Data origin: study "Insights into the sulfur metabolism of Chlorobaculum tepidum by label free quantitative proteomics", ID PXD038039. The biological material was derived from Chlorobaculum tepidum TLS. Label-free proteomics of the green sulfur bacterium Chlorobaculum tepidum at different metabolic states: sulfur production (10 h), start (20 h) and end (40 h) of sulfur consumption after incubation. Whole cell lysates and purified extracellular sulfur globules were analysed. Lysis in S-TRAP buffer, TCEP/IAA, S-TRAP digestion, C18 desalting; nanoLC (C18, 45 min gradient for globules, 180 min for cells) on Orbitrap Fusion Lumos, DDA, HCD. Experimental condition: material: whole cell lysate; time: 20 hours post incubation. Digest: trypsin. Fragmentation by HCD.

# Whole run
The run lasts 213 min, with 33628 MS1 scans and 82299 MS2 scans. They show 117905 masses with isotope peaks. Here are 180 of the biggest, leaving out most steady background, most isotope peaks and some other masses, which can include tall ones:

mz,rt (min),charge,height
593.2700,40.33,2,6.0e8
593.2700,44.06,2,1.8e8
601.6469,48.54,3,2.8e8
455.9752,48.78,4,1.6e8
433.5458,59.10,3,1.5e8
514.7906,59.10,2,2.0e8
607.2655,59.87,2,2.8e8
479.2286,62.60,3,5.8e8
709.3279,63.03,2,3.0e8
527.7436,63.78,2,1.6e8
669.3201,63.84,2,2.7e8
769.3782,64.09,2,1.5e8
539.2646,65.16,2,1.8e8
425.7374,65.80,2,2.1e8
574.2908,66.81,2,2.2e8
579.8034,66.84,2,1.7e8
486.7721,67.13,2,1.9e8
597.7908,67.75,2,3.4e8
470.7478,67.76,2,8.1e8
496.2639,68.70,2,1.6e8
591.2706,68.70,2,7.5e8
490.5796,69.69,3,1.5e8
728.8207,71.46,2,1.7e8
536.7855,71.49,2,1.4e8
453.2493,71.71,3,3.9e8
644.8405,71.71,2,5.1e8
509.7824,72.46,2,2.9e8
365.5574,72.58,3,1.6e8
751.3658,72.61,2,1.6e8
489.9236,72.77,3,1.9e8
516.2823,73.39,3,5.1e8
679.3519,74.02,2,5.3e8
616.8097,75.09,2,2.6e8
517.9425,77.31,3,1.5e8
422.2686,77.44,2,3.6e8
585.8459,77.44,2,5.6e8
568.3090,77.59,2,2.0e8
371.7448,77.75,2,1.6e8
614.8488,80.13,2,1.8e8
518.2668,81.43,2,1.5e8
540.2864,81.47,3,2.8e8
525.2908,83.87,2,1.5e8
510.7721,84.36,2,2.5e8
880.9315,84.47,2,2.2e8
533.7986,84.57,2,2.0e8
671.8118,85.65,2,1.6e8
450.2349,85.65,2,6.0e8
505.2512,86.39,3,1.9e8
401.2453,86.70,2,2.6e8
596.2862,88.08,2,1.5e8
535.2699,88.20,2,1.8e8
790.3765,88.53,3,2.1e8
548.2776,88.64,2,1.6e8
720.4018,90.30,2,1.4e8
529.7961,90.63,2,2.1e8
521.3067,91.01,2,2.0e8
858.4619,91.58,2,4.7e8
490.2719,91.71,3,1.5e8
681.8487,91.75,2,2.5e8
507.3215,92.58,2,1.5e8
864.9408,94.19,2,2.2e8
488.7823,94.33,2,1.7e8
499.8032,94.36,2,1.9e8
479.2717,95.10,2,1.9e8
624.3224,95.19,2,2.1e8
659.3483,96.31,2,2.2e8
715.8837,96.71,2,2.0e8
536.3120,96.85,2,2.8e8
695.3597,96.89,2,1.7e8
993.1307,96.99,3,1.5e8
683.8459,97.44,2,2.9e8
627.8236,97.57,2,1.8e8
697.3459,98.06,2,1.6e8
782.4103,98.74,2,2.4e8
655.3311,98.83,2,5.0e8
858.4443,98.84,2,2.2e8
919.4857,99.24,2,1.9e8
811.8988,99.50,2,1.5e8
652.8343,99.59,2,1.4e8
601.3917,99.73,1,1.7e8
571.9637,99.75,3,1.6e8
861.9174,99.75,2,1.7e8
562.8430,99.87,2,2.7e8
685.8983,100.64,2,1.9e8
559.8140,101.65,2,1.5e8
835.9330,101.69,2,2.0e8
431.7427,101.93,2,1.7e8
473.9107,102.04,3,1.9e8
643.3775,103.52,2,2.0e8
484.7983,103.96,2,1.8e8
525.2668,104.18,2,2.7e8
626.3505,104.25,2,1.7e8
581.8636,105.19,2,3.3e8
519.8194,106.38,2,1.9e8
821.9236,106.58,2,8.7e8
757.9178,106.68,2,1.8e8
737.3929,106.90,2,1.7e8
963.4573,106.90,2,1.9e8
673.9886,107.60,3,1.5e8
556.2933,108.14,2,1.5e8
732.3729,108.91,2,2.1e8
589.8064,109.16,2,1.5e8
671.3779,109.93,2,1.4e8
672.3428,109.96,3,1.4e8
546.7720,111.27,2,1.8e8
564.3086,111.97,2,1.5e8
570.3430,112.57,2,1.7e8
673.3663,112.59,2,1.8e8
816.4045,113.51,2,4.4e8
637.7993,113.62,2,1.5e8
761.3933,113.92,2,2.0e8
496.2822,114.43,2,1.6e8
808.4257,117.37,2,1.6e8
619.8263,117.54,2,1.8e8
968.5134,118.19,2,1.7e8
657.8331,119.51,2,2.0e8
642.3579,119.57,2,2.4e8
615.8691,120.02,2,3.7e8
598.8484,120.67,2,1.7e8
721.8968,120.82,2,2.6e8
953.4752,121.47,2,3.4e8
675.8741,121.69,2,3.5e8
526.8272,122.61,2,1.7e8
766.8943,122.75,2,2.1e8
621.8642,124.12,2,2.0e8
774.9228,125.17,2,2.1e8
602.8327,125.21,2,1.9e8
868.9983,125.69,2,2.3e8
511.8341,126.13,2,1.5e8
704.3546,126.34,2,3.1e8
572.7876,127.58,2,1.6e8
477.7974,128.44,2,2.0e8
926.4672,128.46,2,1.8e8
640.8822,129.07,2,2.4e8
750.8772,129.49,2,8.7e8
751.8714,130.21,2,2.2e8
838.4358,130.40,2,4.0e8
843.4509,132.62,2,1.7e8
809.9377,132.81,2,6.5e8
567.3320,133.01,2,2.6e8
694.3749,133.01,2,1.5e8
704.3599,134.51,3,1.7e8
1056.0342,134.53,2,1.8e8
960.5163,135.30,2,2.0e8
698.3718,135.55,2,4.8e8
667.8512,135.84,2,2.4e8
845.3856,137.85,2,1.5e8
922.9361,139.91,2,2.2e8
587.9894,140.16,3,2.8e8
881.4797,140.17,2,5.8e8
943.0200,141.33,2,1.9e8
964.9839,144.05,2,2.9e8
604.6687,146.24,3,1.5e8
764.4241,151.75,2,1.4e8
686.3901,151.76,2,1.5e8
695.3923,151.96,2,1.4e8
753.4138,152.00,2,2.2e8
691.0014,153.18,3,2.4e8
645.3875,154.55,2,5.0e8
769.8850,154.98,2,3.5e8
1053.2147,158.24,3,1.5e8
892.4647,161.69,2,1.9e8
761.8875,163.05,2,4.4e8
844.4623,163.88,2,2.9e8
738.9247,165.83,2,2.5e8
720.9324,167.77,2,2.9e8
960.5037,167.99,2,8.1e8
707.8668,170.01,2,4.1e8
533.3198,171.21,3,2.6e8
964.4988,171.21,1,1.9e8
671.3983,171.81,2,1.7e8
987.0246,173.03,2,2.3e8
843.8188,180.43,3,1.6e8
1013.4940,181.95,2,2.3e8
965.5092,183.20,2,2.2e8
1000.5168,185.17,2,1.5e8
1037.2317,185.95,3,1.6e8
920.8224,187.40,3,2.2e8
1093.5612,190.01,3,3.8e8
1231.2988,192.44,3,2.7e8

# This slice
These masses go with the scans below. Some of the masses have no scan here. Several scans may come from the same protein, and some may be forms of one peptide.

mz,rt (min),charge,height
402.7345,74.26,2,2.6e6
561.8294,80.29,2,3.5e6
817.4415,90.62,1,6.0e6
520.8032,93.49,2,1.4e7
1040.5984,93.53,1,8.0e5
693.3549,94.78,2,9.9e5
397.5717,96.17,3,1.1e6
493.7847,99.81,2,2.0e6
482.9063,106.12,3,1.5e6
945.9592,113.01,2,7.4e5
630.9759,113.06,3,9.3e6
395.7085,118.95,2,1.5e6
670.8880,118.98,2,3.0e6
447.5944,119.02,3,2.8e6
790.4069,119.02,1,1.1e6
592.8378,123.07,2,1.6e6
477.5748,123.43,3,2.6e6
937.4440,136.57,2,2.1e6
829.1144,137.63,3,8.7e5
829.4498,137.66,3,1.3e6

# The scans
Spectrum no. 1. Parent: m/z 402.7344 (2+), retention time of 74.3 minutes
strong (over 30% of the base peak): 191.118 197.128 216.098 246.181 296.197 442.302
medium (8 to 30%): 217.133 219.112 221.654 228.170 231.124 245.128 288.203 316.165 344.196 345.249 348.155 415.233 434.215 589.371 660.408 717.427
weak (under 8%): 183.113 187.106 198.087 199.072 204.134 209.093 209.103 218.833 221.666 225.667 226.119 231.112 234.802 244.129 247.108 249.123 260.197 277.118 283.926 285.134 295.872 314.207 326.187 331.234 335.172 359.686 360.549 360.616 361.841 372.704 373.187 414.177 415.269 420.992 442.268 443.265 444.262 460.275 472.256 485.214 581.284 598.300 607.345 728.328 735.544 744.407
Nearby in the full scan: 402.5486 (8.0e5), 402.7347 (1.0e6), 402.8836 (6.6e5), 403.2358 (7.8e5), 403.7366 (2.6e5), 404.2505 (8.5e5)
Peak identities:
* 246.181 = y2
* 345.249 = y3
* 442.302 = y4
* 221.654 = y4^2+
* 589.371 = y5
* 660.408 = y6
* 717.427 = y7
* 216.098 = b3
* 228.170 = y2-H2O
* 198.087 = b3-H2O
* 296.197 = int. PVV
* 316.165 = int. AFP
* 344.196 = int. FPV
* 373.187 = int. GAFP
* 415.233 = int. AFPV
* 443.265 = int. FPVV
Putative peptide: SGAFPVVK - 99%
From: Succinate dehydrogenase, iron-sulfur protein (sdhB, Q8KAA1)
Further peaks fit a co-eluting peptide: FADKHFEALK (3+), giving b2 219.112, y2 260.197, y3 331.234, y4 460.275, y5 607.345, y6 744.407

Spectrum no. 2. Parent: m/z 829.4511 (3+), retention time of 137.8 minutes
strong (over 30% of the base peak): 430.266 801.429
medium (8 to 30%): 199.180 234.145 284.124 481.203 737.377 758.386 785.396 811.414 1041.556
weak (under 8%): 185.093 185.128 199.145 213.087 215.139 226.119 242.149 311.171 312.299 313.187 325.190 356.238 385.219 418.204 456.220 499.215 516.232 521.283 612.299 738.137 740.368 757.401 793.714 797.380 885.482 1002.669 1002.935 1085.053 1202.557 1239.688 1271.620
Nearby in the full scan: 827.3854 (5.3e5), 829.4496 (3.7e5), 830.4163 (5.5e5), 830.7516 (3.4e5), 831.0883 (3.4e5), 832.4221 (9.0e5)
Peak identities:
* 234.145 = y2
* 430.266 = y4
* 1041.556 = y10
* 521.283 = y10^2+
* 885.482 = b9-H2O
* 199.180 = a2
* 284.124 = int. PDA
* 313.187 = int. IQA
* 325.190 = int. GGLP
* 499.215 = int. PDANT
* 612.299 = int. PDANTI
Putative peptide: IIQAGGYISINSGGLPDANTIPVSK with an M+1 precursor - 60%
From: Succinate dehydrogenase, iron-sulfur protein (sdhB, Q8KAA1), if the peptide is right

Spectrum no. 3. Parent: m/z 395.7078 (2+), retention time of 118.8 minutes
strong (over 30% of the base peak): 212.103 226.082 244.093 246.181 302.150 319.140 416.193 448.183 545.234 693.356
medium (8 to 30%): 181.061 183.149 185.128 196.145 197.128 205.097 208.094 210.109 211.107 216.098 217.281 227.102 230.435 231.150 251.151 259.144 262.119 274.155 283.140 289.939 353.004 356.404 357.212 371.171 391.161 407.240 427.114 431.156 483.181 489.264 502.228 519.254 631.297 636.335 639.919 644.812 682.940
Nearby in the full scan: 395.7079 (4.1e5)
Peak identities:
* 246.181 = y2
* 489.264 = y4
* 636.335 = y5
* 693.356 = y6
* 302.150 = b3
* 416.193 = b4
* 545.234 = b5
* 357.212 = y3-H2O
* 274.155 = a3
* 319.140 = int. GFN
* 391.161 = int. FNE
* 448.183 = int. GFNE
Putative peptide: PGFNEVK - 95%
From: Homoserine kinase (thrB, Q8KAW7)

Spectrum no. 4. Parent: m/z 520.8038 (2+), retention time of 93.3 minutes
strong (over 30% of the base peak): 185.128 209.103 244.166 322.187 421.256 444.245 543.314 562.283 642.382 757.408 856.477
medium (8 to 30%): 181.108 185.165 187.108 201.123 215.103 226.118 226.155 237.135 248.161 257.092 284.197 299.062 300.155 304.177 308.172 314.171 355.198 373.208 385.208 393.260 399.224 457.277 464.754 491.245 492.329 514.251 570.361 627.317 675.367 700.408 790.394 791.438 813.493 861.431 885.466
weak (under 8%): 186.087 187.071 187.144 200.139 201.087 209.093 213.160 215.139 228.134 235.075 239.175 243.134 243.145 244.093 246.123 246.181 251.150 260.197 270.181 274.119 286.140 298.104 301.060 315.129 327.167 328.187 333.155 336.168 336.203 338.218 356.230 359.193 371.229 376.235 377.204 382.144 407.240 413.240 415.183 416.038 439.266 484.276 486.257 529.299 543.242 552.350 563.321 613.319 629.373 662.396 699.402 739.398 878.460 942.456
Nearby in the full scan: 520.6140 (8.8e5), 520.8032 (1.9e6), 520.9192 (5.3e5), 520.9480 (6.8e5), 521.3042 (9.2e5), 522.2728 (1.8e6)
Peak identities:
* 244.166 = y2
* 373.208 = y3
* 444.245 = y4
* 543.314 = y5
* 642.382 = y6
* 757.408 = y7
* 856.477 = y8
* 185.128 = b2
* 284.197 = b3
* 399.224 = b4
* 226.155 = y2-H2O
* 355.198 = y3-H2O
* 739.398 = y7-H2O
* 371.229 = a4
* 270.181 = int. VVA
* 300.155 = int. VAE
* 314.171 = int. VDV
* 328.187 = int. LVD
* 385.208 = int. DVVA
* 413.240 = int. VDVV
Putative peptide: ALVDVVAEPK - 99%
From: Homoserine kinase (thrB, Q8KAW7)
Further peaks fit a co-eluting peptide: NKLTIEADIANETK (3+), giving b2 243.145, y2 248.161, b3 356.230, y3 377.204, b4 457.277, y4 491.245, y5 562.283, b5 570.361, y6 675.367, b6 699.402, y7 790.394, y8 861.431, b8 885.466

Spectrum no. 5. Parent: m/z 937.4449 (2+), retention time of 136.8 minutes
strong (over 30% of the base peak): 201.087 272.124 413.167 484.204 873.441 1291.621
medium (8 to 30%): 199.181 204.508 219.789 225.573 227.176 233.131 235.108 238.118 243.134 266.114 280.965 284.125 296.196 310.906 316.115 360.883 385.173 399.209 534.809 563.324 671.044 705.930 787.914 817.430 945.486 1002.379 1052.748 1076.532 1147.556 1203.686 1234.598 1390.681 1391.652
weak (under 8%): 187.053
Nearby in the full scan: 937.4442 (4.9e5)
Peak identities:
* 399.209 = y3
* 817.430 = y7
* 945.486 = y8
* 1076.532 = y9
* 1147.556 = y10
* 1234.598 = y11
* 1291.621 = y12
* 1390.681 = y13
* 284.125 = b3
* 413.167 = b4
* 484.204 = b5
* 266.114 = b3-H2O
* 385.173 = a4
* 201.087 = int. AE
* 272.124 = int. AEA
Putative peptide: (-17.03)-QTAEAVGSAMQSAFLHSR - 99%
From: Homoserine kinase (thrB, Q8KAW7)

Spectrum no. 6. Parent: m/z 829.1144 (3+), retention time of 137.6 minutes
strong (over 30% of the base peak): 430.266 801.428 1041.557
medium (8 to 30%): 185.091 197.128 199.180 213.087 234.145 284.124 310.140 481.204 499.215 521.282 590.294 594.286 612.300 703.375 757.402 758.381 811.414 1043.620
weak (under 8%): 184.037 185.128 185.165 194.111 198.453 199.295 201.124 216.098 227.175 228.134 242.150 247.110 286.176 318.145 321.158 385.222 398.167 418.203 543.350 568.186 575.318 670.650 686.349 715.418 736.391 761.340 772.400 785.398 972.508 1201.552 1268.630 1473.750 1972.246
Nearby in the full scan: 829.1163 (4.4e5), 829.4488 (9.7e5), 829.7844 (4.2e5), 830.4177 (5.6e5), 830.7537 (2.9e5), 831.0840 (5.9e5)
Peak identities:
* 234.145 = y2
* 430.266 = y4
* 543.350 = y5
* 1041.557 = y10
* 521.282 = y10^2+
* 227.175 = b2
* 703.375 = b7
* 686.349 = b7-NH3
* 199.180 = a2
* 228.134 = int. GGL
* 284.124 = int. PDA
* 398.167 = int. PDAN
* 499.215 = int. PDANT
* 612.300 = int. PDANTI
Putative peptide: IIQAGGYISINSGGLPDANTIPVSK - 90%
From: Succinate dehydrogenase, iron-sulfur protein (sdhB, Q8KAA1)

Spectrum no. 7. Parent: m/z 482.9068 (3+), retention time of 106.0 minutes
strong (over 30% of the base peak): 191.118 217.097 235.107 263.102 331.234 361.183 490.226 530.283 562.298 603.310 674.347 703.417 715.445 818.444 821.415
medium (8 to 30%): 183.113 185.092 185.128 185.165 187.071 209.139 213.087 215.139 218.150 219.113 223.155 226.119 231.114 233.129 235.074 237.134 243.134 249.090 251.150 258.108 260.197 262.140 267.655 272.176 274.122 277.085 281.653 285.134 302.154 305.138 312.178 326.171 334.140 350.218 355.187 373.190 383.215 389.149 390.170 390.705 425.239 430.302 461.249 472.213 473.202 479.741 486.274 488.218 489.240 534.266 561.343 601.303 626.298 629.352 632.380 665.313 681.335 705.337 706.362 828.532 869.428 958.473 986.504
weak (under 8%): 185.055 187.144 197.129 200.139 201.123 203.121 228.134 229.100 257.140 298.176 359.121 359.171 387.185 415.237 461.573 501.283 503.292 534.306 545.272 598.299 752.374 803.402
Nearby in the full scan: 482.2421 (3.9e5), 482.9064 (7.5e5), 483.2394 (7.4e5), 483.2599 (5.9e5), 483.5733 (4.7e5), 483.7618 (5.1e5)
Peak identities:
* 361.183 = y3
* 490.226 = y4
* 603.310 = y5
* 674.347 = y6
* 821.415 = y7
* 958.473 = y8
* 479.741 = y8^2+
* 277.085 = b2
* 390.170 = b3
* 489.240 = b4
* 626.298 = b5
* 387.185 = b6^2+
* 472.213 = y4-H2O
* 473.202 = y4-NH3
* 803.402 = y7-H2O
* 213.087 = b2-CH4SO
* 326.171 = b3-CH4SO
* 425.239 = b4-CH4SO
* 562.298 = b5-CH4SO
* 249.090 = a2
* 598.299 = a5
* 461.573 = p-CH4SO^3+
* 350.218 = int. LVH
Putative peptide: M(+15.99)ELVHFAIEGER - 99%
From: Homoserine kinase (thrB, Q8KAW7)
Further peaks fit a co-eluting peptide: SM(+15.99)INDELVFAHR (3+), giving b2 235.074, y2 312.178, y3 383.215, y4 530.283, y5 629.352, y8 986.504

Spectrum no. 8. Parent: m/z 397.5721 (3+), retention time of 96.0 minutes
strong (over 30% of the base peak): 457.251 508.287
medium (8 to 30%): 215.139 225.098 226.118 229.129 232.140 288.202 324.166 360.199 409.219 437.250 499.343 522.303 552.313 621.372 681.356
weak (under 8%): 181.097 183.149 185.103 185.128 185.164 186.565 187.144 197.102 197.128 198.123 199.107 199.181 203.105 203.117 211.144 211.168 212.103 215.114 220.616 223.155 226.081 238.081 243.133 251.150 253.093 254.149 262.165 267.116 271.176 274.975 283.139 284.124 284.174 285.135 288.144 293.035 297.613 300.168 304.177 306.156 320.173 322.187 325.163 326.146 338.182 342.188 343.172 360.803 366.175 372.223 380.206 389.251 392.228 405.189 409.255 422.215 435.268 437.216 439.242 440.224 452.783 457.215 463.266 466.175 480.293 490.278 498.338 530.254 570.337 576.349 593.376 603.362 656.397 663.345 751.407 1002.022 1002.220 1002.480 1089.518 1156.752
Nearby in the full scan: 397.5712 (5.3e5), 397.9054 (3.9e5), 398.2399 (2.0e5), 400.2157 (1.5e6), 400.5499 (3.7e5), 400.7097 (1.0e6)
Peak identities:
* 232.140 = y2
* 360.199 = y3
* 457.251 = y4
* 229.129 = y4^2+
* 570.337 = y5
* 324.166 = b3
* 437.250 = b4
* 508.287 = b5
* 621.372 = b6
* 215.114 = y2-NH3
* 342.188 = y3-H2O
* 343.172 = y3-NH3
* 439.242 = y4-H2O
* 440.224 = y4-NH3
* 220.616 = y4-NH3^2+
* 306.156 = b3-H2O
* 490.278 = b5-H2O
* 603.362 = b6-H2O
* 409.255 = a4
* 480.293 = a5
* 593.376 = a6
* 183.149 = int. LP-CO
* 185.128 = int. LA
* 197.102 = int. SH-CO
* 198.123 = int. PQ-CO
* 211.144 = int. LP
* 223.155 = int. HL-CO
* 225.098 = int. SH
* 226.118 = int. PQ
* 251.150 = int. HL
* 283.139 = int. PQG
* 320.173 = int. SHL-H2O
* 322.187 = int. HLA
* 338.182 = int. SHL
* 409.219 = int. SHLA
* 435.268 = int. HLAL
Putative peptide: VSHLALLPQGR - 99%
From: Succinate dehydrogenase, iron-sulfur protein (sdhB, Q8KAA1)

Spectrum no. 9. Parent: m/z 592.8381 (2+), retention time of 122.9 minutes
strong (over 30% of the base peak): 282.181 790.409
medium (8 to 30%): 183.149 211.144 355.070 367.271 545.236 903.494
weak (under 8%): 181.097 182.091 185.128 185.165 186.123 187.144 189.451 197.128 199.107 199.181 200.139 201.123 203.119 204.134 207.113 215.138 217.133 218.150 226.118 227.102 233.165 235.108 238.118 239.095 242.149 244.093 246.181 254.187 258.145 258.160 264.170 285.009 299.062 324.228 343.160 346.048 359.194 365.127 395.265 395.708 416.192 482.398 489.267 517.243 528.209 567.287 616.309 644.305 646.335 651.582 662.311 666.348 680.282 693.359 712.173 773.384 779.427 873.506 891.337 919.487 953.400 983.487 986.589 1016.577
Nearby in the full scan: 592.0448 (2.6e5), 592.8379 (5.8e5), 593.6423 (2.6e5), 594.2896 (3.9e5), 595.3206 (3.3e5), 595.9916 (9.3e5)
Compared with scan 3, the neutral mass is about 394.26 Da heavier. Shared peaks include that scan's y2, y4 and y6.
Peak identities:
* 246.181 = y2
* 489.267 = y4
* 693.359 = y6
* 790.409 = y7
* 395.708 = y7^2+
* 903.494 = y8
* 1016.577 = y9
* 282.181 = b3
* 395.265 = b4
* 773.384 = y7-NH3
* 264.170 = b3-H2O
* 254.187 = a3
* 367.271 = a4
* 183.149 = int. PL-CO
* 211.144 = int. PL
* 244.093 = int. NE
* 324.228 = int. PLI
* 343.160 = int. NEV
* 416.192 = int. PGFN
* 545.236 = int. PGFNE
* 644.305 = int. PGFNEV
Putative peptide: APLIPGFNEVK - 99%
From: Homoserine kinase (thrB, Q8KAW7)

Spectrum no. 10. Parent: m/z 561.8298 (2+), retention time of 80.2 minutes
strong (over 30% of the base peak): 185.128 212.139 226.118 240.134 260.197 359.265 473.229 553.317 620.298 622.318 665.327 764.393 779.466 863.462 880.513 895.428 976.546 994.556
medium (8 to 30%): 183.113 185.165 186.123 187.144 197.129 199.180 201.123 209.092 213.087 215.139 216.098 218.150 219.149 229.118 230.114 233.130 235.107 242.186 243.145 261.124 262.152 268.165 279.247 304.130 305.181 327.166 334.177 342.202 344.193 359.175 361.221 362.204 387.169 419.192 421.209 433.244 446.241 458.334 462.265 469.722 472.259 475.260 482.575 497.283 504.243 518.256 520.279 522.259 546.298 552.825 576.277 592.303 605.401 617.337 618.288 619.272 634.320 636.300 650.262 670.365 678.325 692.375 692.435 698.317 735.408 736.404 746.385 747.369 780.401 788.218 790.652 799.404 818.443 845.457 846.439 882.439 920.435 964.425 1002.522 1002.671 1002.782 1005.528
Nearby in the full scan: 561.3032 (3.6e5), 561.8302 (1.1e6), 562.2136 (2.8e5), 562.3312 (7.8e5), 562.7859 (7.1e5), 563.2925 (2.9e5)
Peak identities:
* 260.197 = y2
* 359.265 = y3
* 458.334 = y4
* 605.401 = y5
* 692.435 = y6
* 779.466 = y7
* 880.513 = y8
* 994.556 = y9
* 243.145 = b2
* 344.193 = b3
* 518.256 = b5
* 665.327 = b6
* 764.393 = b7
* 863.462 = b8
* 976.546 = b9
* 242.186 = y2-H2O
* 226.118 = b2-NH3
* 327.166 = b3-NH3
* 746.385 = b7-H2O
* 747.369 = b7-NH3
* 845.457 = b8-H2O
* 846.439 = b8-NH3
* 736.404 = a7
* 552.825 = p-H2O^2+
* 553.317 = p-NH3^2+
* 334.177 = int. SFV
* 421.209 = int. SSFV
* 433.244 = int. SFVV
Putative peptide: KNTSSFVVLK - 99%
From: Homoserine kinase (thrB, Q8KAW7)
Further peaks fit a co-eluting peptide: LLDYAAGSGVR (2+), giving b3 342.202, y5 475.260, y6 546.298, y7 617.337, y8 780.401, y9 895.428

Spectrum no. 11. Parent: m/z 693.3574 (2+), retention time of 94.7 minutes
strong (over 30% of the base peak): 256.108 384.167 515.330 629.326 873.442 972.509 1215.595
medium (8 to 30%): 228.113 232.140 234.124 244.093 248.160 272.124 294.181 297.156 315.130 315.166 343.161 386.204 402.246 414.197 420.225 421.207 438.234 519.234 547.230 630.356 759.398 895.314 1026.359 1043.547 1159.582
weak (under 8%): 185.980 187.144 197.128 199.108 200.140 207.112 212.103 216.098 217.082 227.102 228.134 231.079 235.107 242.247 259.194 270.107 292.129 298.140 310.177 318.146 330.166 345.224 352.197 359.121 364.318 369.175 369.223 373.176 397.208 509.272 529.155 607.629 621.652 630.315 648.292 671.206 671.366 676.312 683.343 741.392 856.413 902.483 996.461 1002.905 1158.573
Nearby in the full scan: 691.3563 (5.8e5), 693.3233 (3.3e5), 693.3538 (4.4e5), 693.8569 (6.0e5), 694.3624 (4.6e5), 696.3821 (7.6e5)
Peak identities:
* 232.140 = y2
* 345.224 = y3
* 402.246 = y4
* 515.330 = y5
* 630.356 = y6
* 759.398 = y7
* 873.442 = y8
* 972.509 = y9
* 1043.547 = y10
* 1158.573 = y11
* 1215.595 = y12
* 228.134 = b3
* 343.161 = b4
* 414.197 = b5
* 741.392 = y7-H2O
* 856.413 = y8-NH3
* 200.140 = a3
* 315.166 = a4
* 386.204 = a5
* 216.098 = int. NE-CO
* 244.093 = int. NE
* 272.124 = int. VGD
* 359.121 = int. NED
* 1159.582 = y11 iso1
Putative peptide: AVGDAVNEDLGIGR - 99%
From: Uncharacterized protein (CT1739, Q8KBP6)

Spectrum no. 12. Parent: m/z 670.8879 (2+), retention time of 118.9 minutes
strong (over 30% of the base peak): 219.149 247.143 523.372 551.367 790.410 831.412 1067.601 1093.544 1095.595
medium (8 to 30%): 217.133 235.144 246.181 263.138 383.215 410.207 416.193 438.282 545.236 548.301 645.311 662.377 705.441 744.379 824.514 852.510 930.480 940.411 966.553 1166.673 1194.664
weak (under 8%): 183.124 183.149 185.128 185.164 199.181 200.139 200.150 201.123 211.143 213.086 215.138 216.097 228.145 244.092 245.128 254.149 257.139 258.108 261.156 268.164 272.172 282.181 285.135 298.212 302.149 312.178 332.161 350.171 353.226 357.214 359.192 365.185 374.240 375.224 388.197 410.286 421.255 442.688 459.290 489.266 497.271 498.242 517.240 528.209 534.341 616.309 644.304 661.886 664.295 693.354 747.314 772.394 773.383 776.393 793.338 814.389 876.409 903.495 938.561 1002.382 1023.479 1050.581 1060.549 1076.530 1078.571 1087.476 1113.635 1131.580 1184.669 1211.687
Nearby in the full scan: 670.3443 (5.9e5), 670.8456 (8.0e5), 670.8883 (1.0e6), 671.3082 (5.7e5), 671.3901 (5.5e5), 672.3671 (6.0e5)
Compared with scan 9, the neutral mass is about 156.10 Da heavier. The peaks in common include that scan's y2, y4, y6, y7 and y8. Moved by the same mass: that scan's b3 to 438.282 (b4 here), b4 to 551.367 (b5 here).
Peak identities:
* 246.181 = y2
* 375.224 = y3
* 489.266 = y4
* 693.354 = y6
* 790.410 = y7
* 903.495 = y8
* 1113.635 = y10
* 1184.669 = y11
* 228.145 = b2
* 438.282 = b4
* 551.367 = b5
* 705.441 = b7
* 353.226 = b7^2+
* 852.510 = b8
* 966.553 = b9
* 1095.595 = b10
* 548.301 = b10^2+
* 1194.664 = b11
* 357.214 = y3-H2O
* 772.394 = y7-H2O
* 773.383 = y7-NH3
* 421.255 = b4-NH3
* 534.341 = b5-NH3
* 1078.571 = b10-NH3
* 200.150 = a2
* 410.286 = a4
* 523.372 = a5
* 824.514 = a8
* 938.561 = a9
* 1067.601 = a10
* 1166.673 = a11
* 661.886 = p-H2O^2+
* 662.377 = p-NH3^2+
* 268.164 = int. IPG
* 282.181 = int. APL
* 302.149 = int. PGF
* 416.193 = int. PGFN
* 545.236 = int. PGFNE
* 644.304 = int. PGFNEV
Putative peptide: RAPLIPGFNEVK - 99%
From: Homoserine kinase (thrB, Q8KAW7)

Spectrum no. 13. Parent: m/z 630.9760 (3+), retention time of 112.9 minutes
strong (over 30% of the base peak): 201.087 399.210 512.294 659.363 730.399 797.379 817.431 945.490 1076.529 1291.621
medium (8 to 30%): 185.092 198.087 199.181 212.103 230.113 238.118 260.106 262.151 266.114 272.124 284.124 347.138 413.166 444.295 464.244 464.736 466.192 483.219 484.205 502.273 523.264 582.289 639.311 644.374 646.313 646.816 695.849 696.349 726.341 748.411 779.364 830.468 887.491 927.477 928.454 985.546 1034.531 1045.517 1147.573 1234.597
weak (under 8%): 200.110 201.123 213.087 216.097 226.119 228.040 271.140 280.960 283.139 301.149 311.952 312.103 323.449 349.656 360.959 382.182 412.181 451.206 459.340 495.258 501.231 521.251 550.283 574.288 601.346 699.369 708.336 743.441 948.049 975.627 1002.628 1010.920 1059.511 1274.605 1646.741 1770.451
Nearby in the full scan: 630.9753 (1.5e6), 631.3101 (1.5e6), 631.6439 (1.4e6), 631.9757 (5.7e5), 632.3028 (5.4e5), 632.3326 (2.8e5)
Compared with scan 5, the neutral mass is about 17.03 Da heavier. Shared peaks include that scan's y3, y7, y8, y9, y10, y11 and y12. Shifted by that mass: scan 5's b3 to 301.149, b5 to 501.231.
Peak identities:
* 262.151 = y2
* 399.210 = y3
* 200.110 = y3^2+
* 512.294 = y4
* 659.363 = y5
* 730.399 = y6
* 817.431 = y7
* 945.490 = y8
* 1076.529 = y9
* 1147.573 = y10
* 574.288 = y10^2+
* 1234.597 = y11
* 1291.621 = y12
* 646.313 = y12^2+
* 695.849 = y13^2+
* 230.113 = b2
* 301.149 = b3
* 501.231 = b5
* 382.182 = y3-NH3
* 927.477 = y8-H2O
* 464.244 = y8-H2O^2+
* 464.736 = y8-NH3^2+
* 1059.511 = y9-NH3
* 1274.605 = y12-NH3
* 212.103 = b2-H2O
* 213.087 = b2-NH3
* 283.139 = b3-H2O
* 284.124 = b3-NH3
* 412.181 = b4-H2O
* 413.166 = b4-NH3
* 483.219 = b5-H2O
* 484.205 = b5-NH3
* 582.289 = b6-H2O
* 639.311 = b7-H2O
* 726.341 = b8-H2O
* 797.379 = b9-H2O
* 198.087 = int. QS-H2O
* 201.087 = int. AE
* 216.097 = int. QS
* 260.106 = int. MQ
* 272.124 = int. AEA
* 347.138 = int. MQS
* 646.816 = y12^2+ iso1
* 696.349 = y13^2+ iso1
Putative peptide: QTAEAVGSAMQSAFLHSR - 99%
From: Homoserine kinase (thrB, Q8KAW7)

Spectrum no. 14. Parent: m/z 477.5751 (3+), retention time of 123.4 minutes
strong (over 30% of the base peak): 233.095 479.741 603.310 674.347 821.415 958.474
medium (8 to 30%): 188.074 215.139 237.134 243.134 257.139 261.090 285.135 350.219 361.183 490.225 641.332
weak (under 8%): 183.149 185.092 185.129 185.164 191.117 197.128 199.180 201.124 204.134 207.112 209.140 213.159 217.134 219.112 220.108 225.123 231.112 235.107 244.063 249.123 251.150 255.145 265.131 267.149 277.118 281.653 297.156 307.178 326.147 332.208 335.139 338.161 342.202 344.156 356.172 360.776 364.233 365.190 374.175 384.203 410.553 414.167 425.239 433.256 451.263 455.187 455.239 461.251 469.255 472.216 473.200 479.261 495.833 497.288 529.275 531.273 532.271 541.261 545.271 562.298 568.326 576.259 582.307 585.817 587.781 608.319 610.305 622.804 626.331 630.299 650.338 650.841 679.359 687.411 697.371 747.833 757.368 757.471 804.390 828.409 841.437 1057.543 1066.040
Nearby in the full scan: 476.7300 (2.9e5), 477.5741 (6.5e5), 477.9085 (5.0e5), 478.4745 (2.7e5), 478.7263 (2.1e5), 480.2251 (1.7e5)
Against scan 7, this peptide measures about 16.00 Da lighter. Recurring here: that scan's y3, y4, y5, y6, y7, y8 and y8^2+. Shifted by that mass: scan 7's b2 to 261.090, b3 to 374.175, b5 to 610.305.
Peak identities:
* 361.183 = y3
* 490.225 = y4
* 603.310 = y5
* 674.347 = y6
* 821.415 = y7
* 958.474 = y8
* 479.741 = y8^2+
* 1057.543 = y9
* 529.275 = y9^2+
* 585.817 = y10^2+
* 650.338 = y11^2+
* 261.090 = b2
* 374.175 = b3
* 610.305 = b5
* 757.368 = b6
* 828.409 = b7
* 344.156 = y3-NH3
* 472.216 = y4-H2O
* 473.200 = y4-NH3
* 804.390 = y7-NH3
* 641.332 = y11-H2O^2+
* 233.095 = a2
* 582.307 = a5
* 185.129 = int. AI
* 185.164 = int. LV-CO
* 191.117 = int. FA-CO
* 209.140 = int. VH-CO
* 213.159 = int. LV
* 215.139 = int. EL-CO
* 219.112 = int. FA
* 225.123 = int. EL-H2O
* 237.134 = int. VH
* 243.134 = int. EL
* 257.139 = int. HF-CO
* 285.135 = int. HF
* 342.202 = int. ELV
* 350.219 = int. LVH
* 356.172 = int. HFA
* 384.203 = int. VHF
* 455.239 = int. VHFA
* 469.255 = int. HFAI
* 479.261 = int. ELVH
* 497.288 = int. LVHF
* 650.841 = y11^2+ iso1
Putative peptide: MELVHFAIEGER - 99%
From: Homoserine kinase (thrB, Q8KAW7)

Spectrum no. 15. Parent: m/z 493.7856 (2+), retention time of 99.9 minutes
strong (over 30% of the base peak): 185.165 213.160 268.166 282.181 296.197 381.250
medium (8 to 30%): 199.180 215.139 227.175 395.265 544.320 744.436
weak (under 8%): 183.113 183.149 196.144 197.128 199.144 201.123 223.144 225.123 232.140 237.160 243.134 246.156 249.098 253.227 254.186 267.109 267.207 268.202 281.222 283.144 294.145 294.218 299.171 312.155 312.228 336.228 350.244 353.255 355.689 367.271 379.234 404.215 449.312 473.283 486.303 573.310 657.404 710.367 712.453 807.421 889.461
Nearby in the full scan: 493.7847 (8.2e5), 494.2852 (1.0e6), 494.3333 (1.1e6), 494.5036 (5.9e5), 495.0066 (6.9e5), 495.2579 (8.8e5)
Peak identities:
* 246.156 = y2
* 473.283 = y4
* 544.320 = y5
* 657.404 = y6
* 744.436 = y7
* 243.134 = b2
* 225.123 = b2-H2O
* 312.155 = b3-H2O
* 215.139 = a2
Putative peptide: EISIANIAR - 85%
From: Succinate dehydrogenase, iron-sulfur protein (sdhB, Q8KAA1)

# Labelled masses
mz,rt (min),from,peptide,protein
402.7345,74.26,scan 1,SGAFPVVK,sdhB
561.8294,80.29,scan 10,KNTSSFVVLK,thrB
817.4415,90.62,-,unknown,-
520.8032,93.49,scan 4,ALVDVVAEPK,thrB
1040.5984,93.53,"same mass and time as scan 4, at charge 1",ALVDVVAEPK,thrB
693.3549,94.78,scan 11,AVGDAVNEDLGIGR,Uncharacterized protein (Q8KBP6)
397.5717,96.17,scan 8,VSHLALLPQGR,sdhB
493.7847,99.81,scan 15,EISIANIAR,sdhB
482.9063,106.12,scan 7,M(+15.99)ELVHFAIEGER,thrB
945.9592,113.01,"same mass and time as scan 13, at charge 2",QTAEAVGSAMQSAFLHSR,thrB
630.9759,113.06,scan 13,QTAEAVGSAMQSAFLHSR,thrB
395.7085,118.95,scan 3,PGFNEVK,thrB
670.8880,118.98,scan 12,RAPLIPGFNEVK,thrB
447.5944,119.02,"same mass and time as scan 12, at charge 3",RAPLIPGFNEVK,thrB
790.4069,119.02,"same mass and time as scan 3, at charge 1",PGFNEVK,thrB
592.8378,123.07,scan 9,APLIPGFNEVK,thrB
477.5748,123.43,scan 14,MELVHFAIEGER,thrB
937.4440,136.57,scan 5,(-17.03)-QTAEAVGSAMQSAFLHSR,thrB
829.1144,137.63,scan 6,IIQAGGYISINSGGLPDANTIPVSK,sdhB
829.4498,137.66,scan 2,IIQAGGYISINSGGLPDANTIPVSK with an M+1 precursor (uncertain),"sdhB, if the peptide is right"

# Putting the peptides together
- Scans 1, 6, 8 and 15: 4 peptides of Succinate dehydrogenase, iron-sulfur protein (sdhB, Q8KAA1). These scans cover residues 104-111, 123-147, 182-192 and 227-235 of its 257 residues. Scan 2 may belong here too.
- Scans 3, 4, 5, 7, 9, 10, 12, 13 and 14: 7 peptides of Homoserine kinase (thrB, Q8KAW7). These scans cover residues 65-74, 130-141, 234-255 and 283-300 of its 324 residues.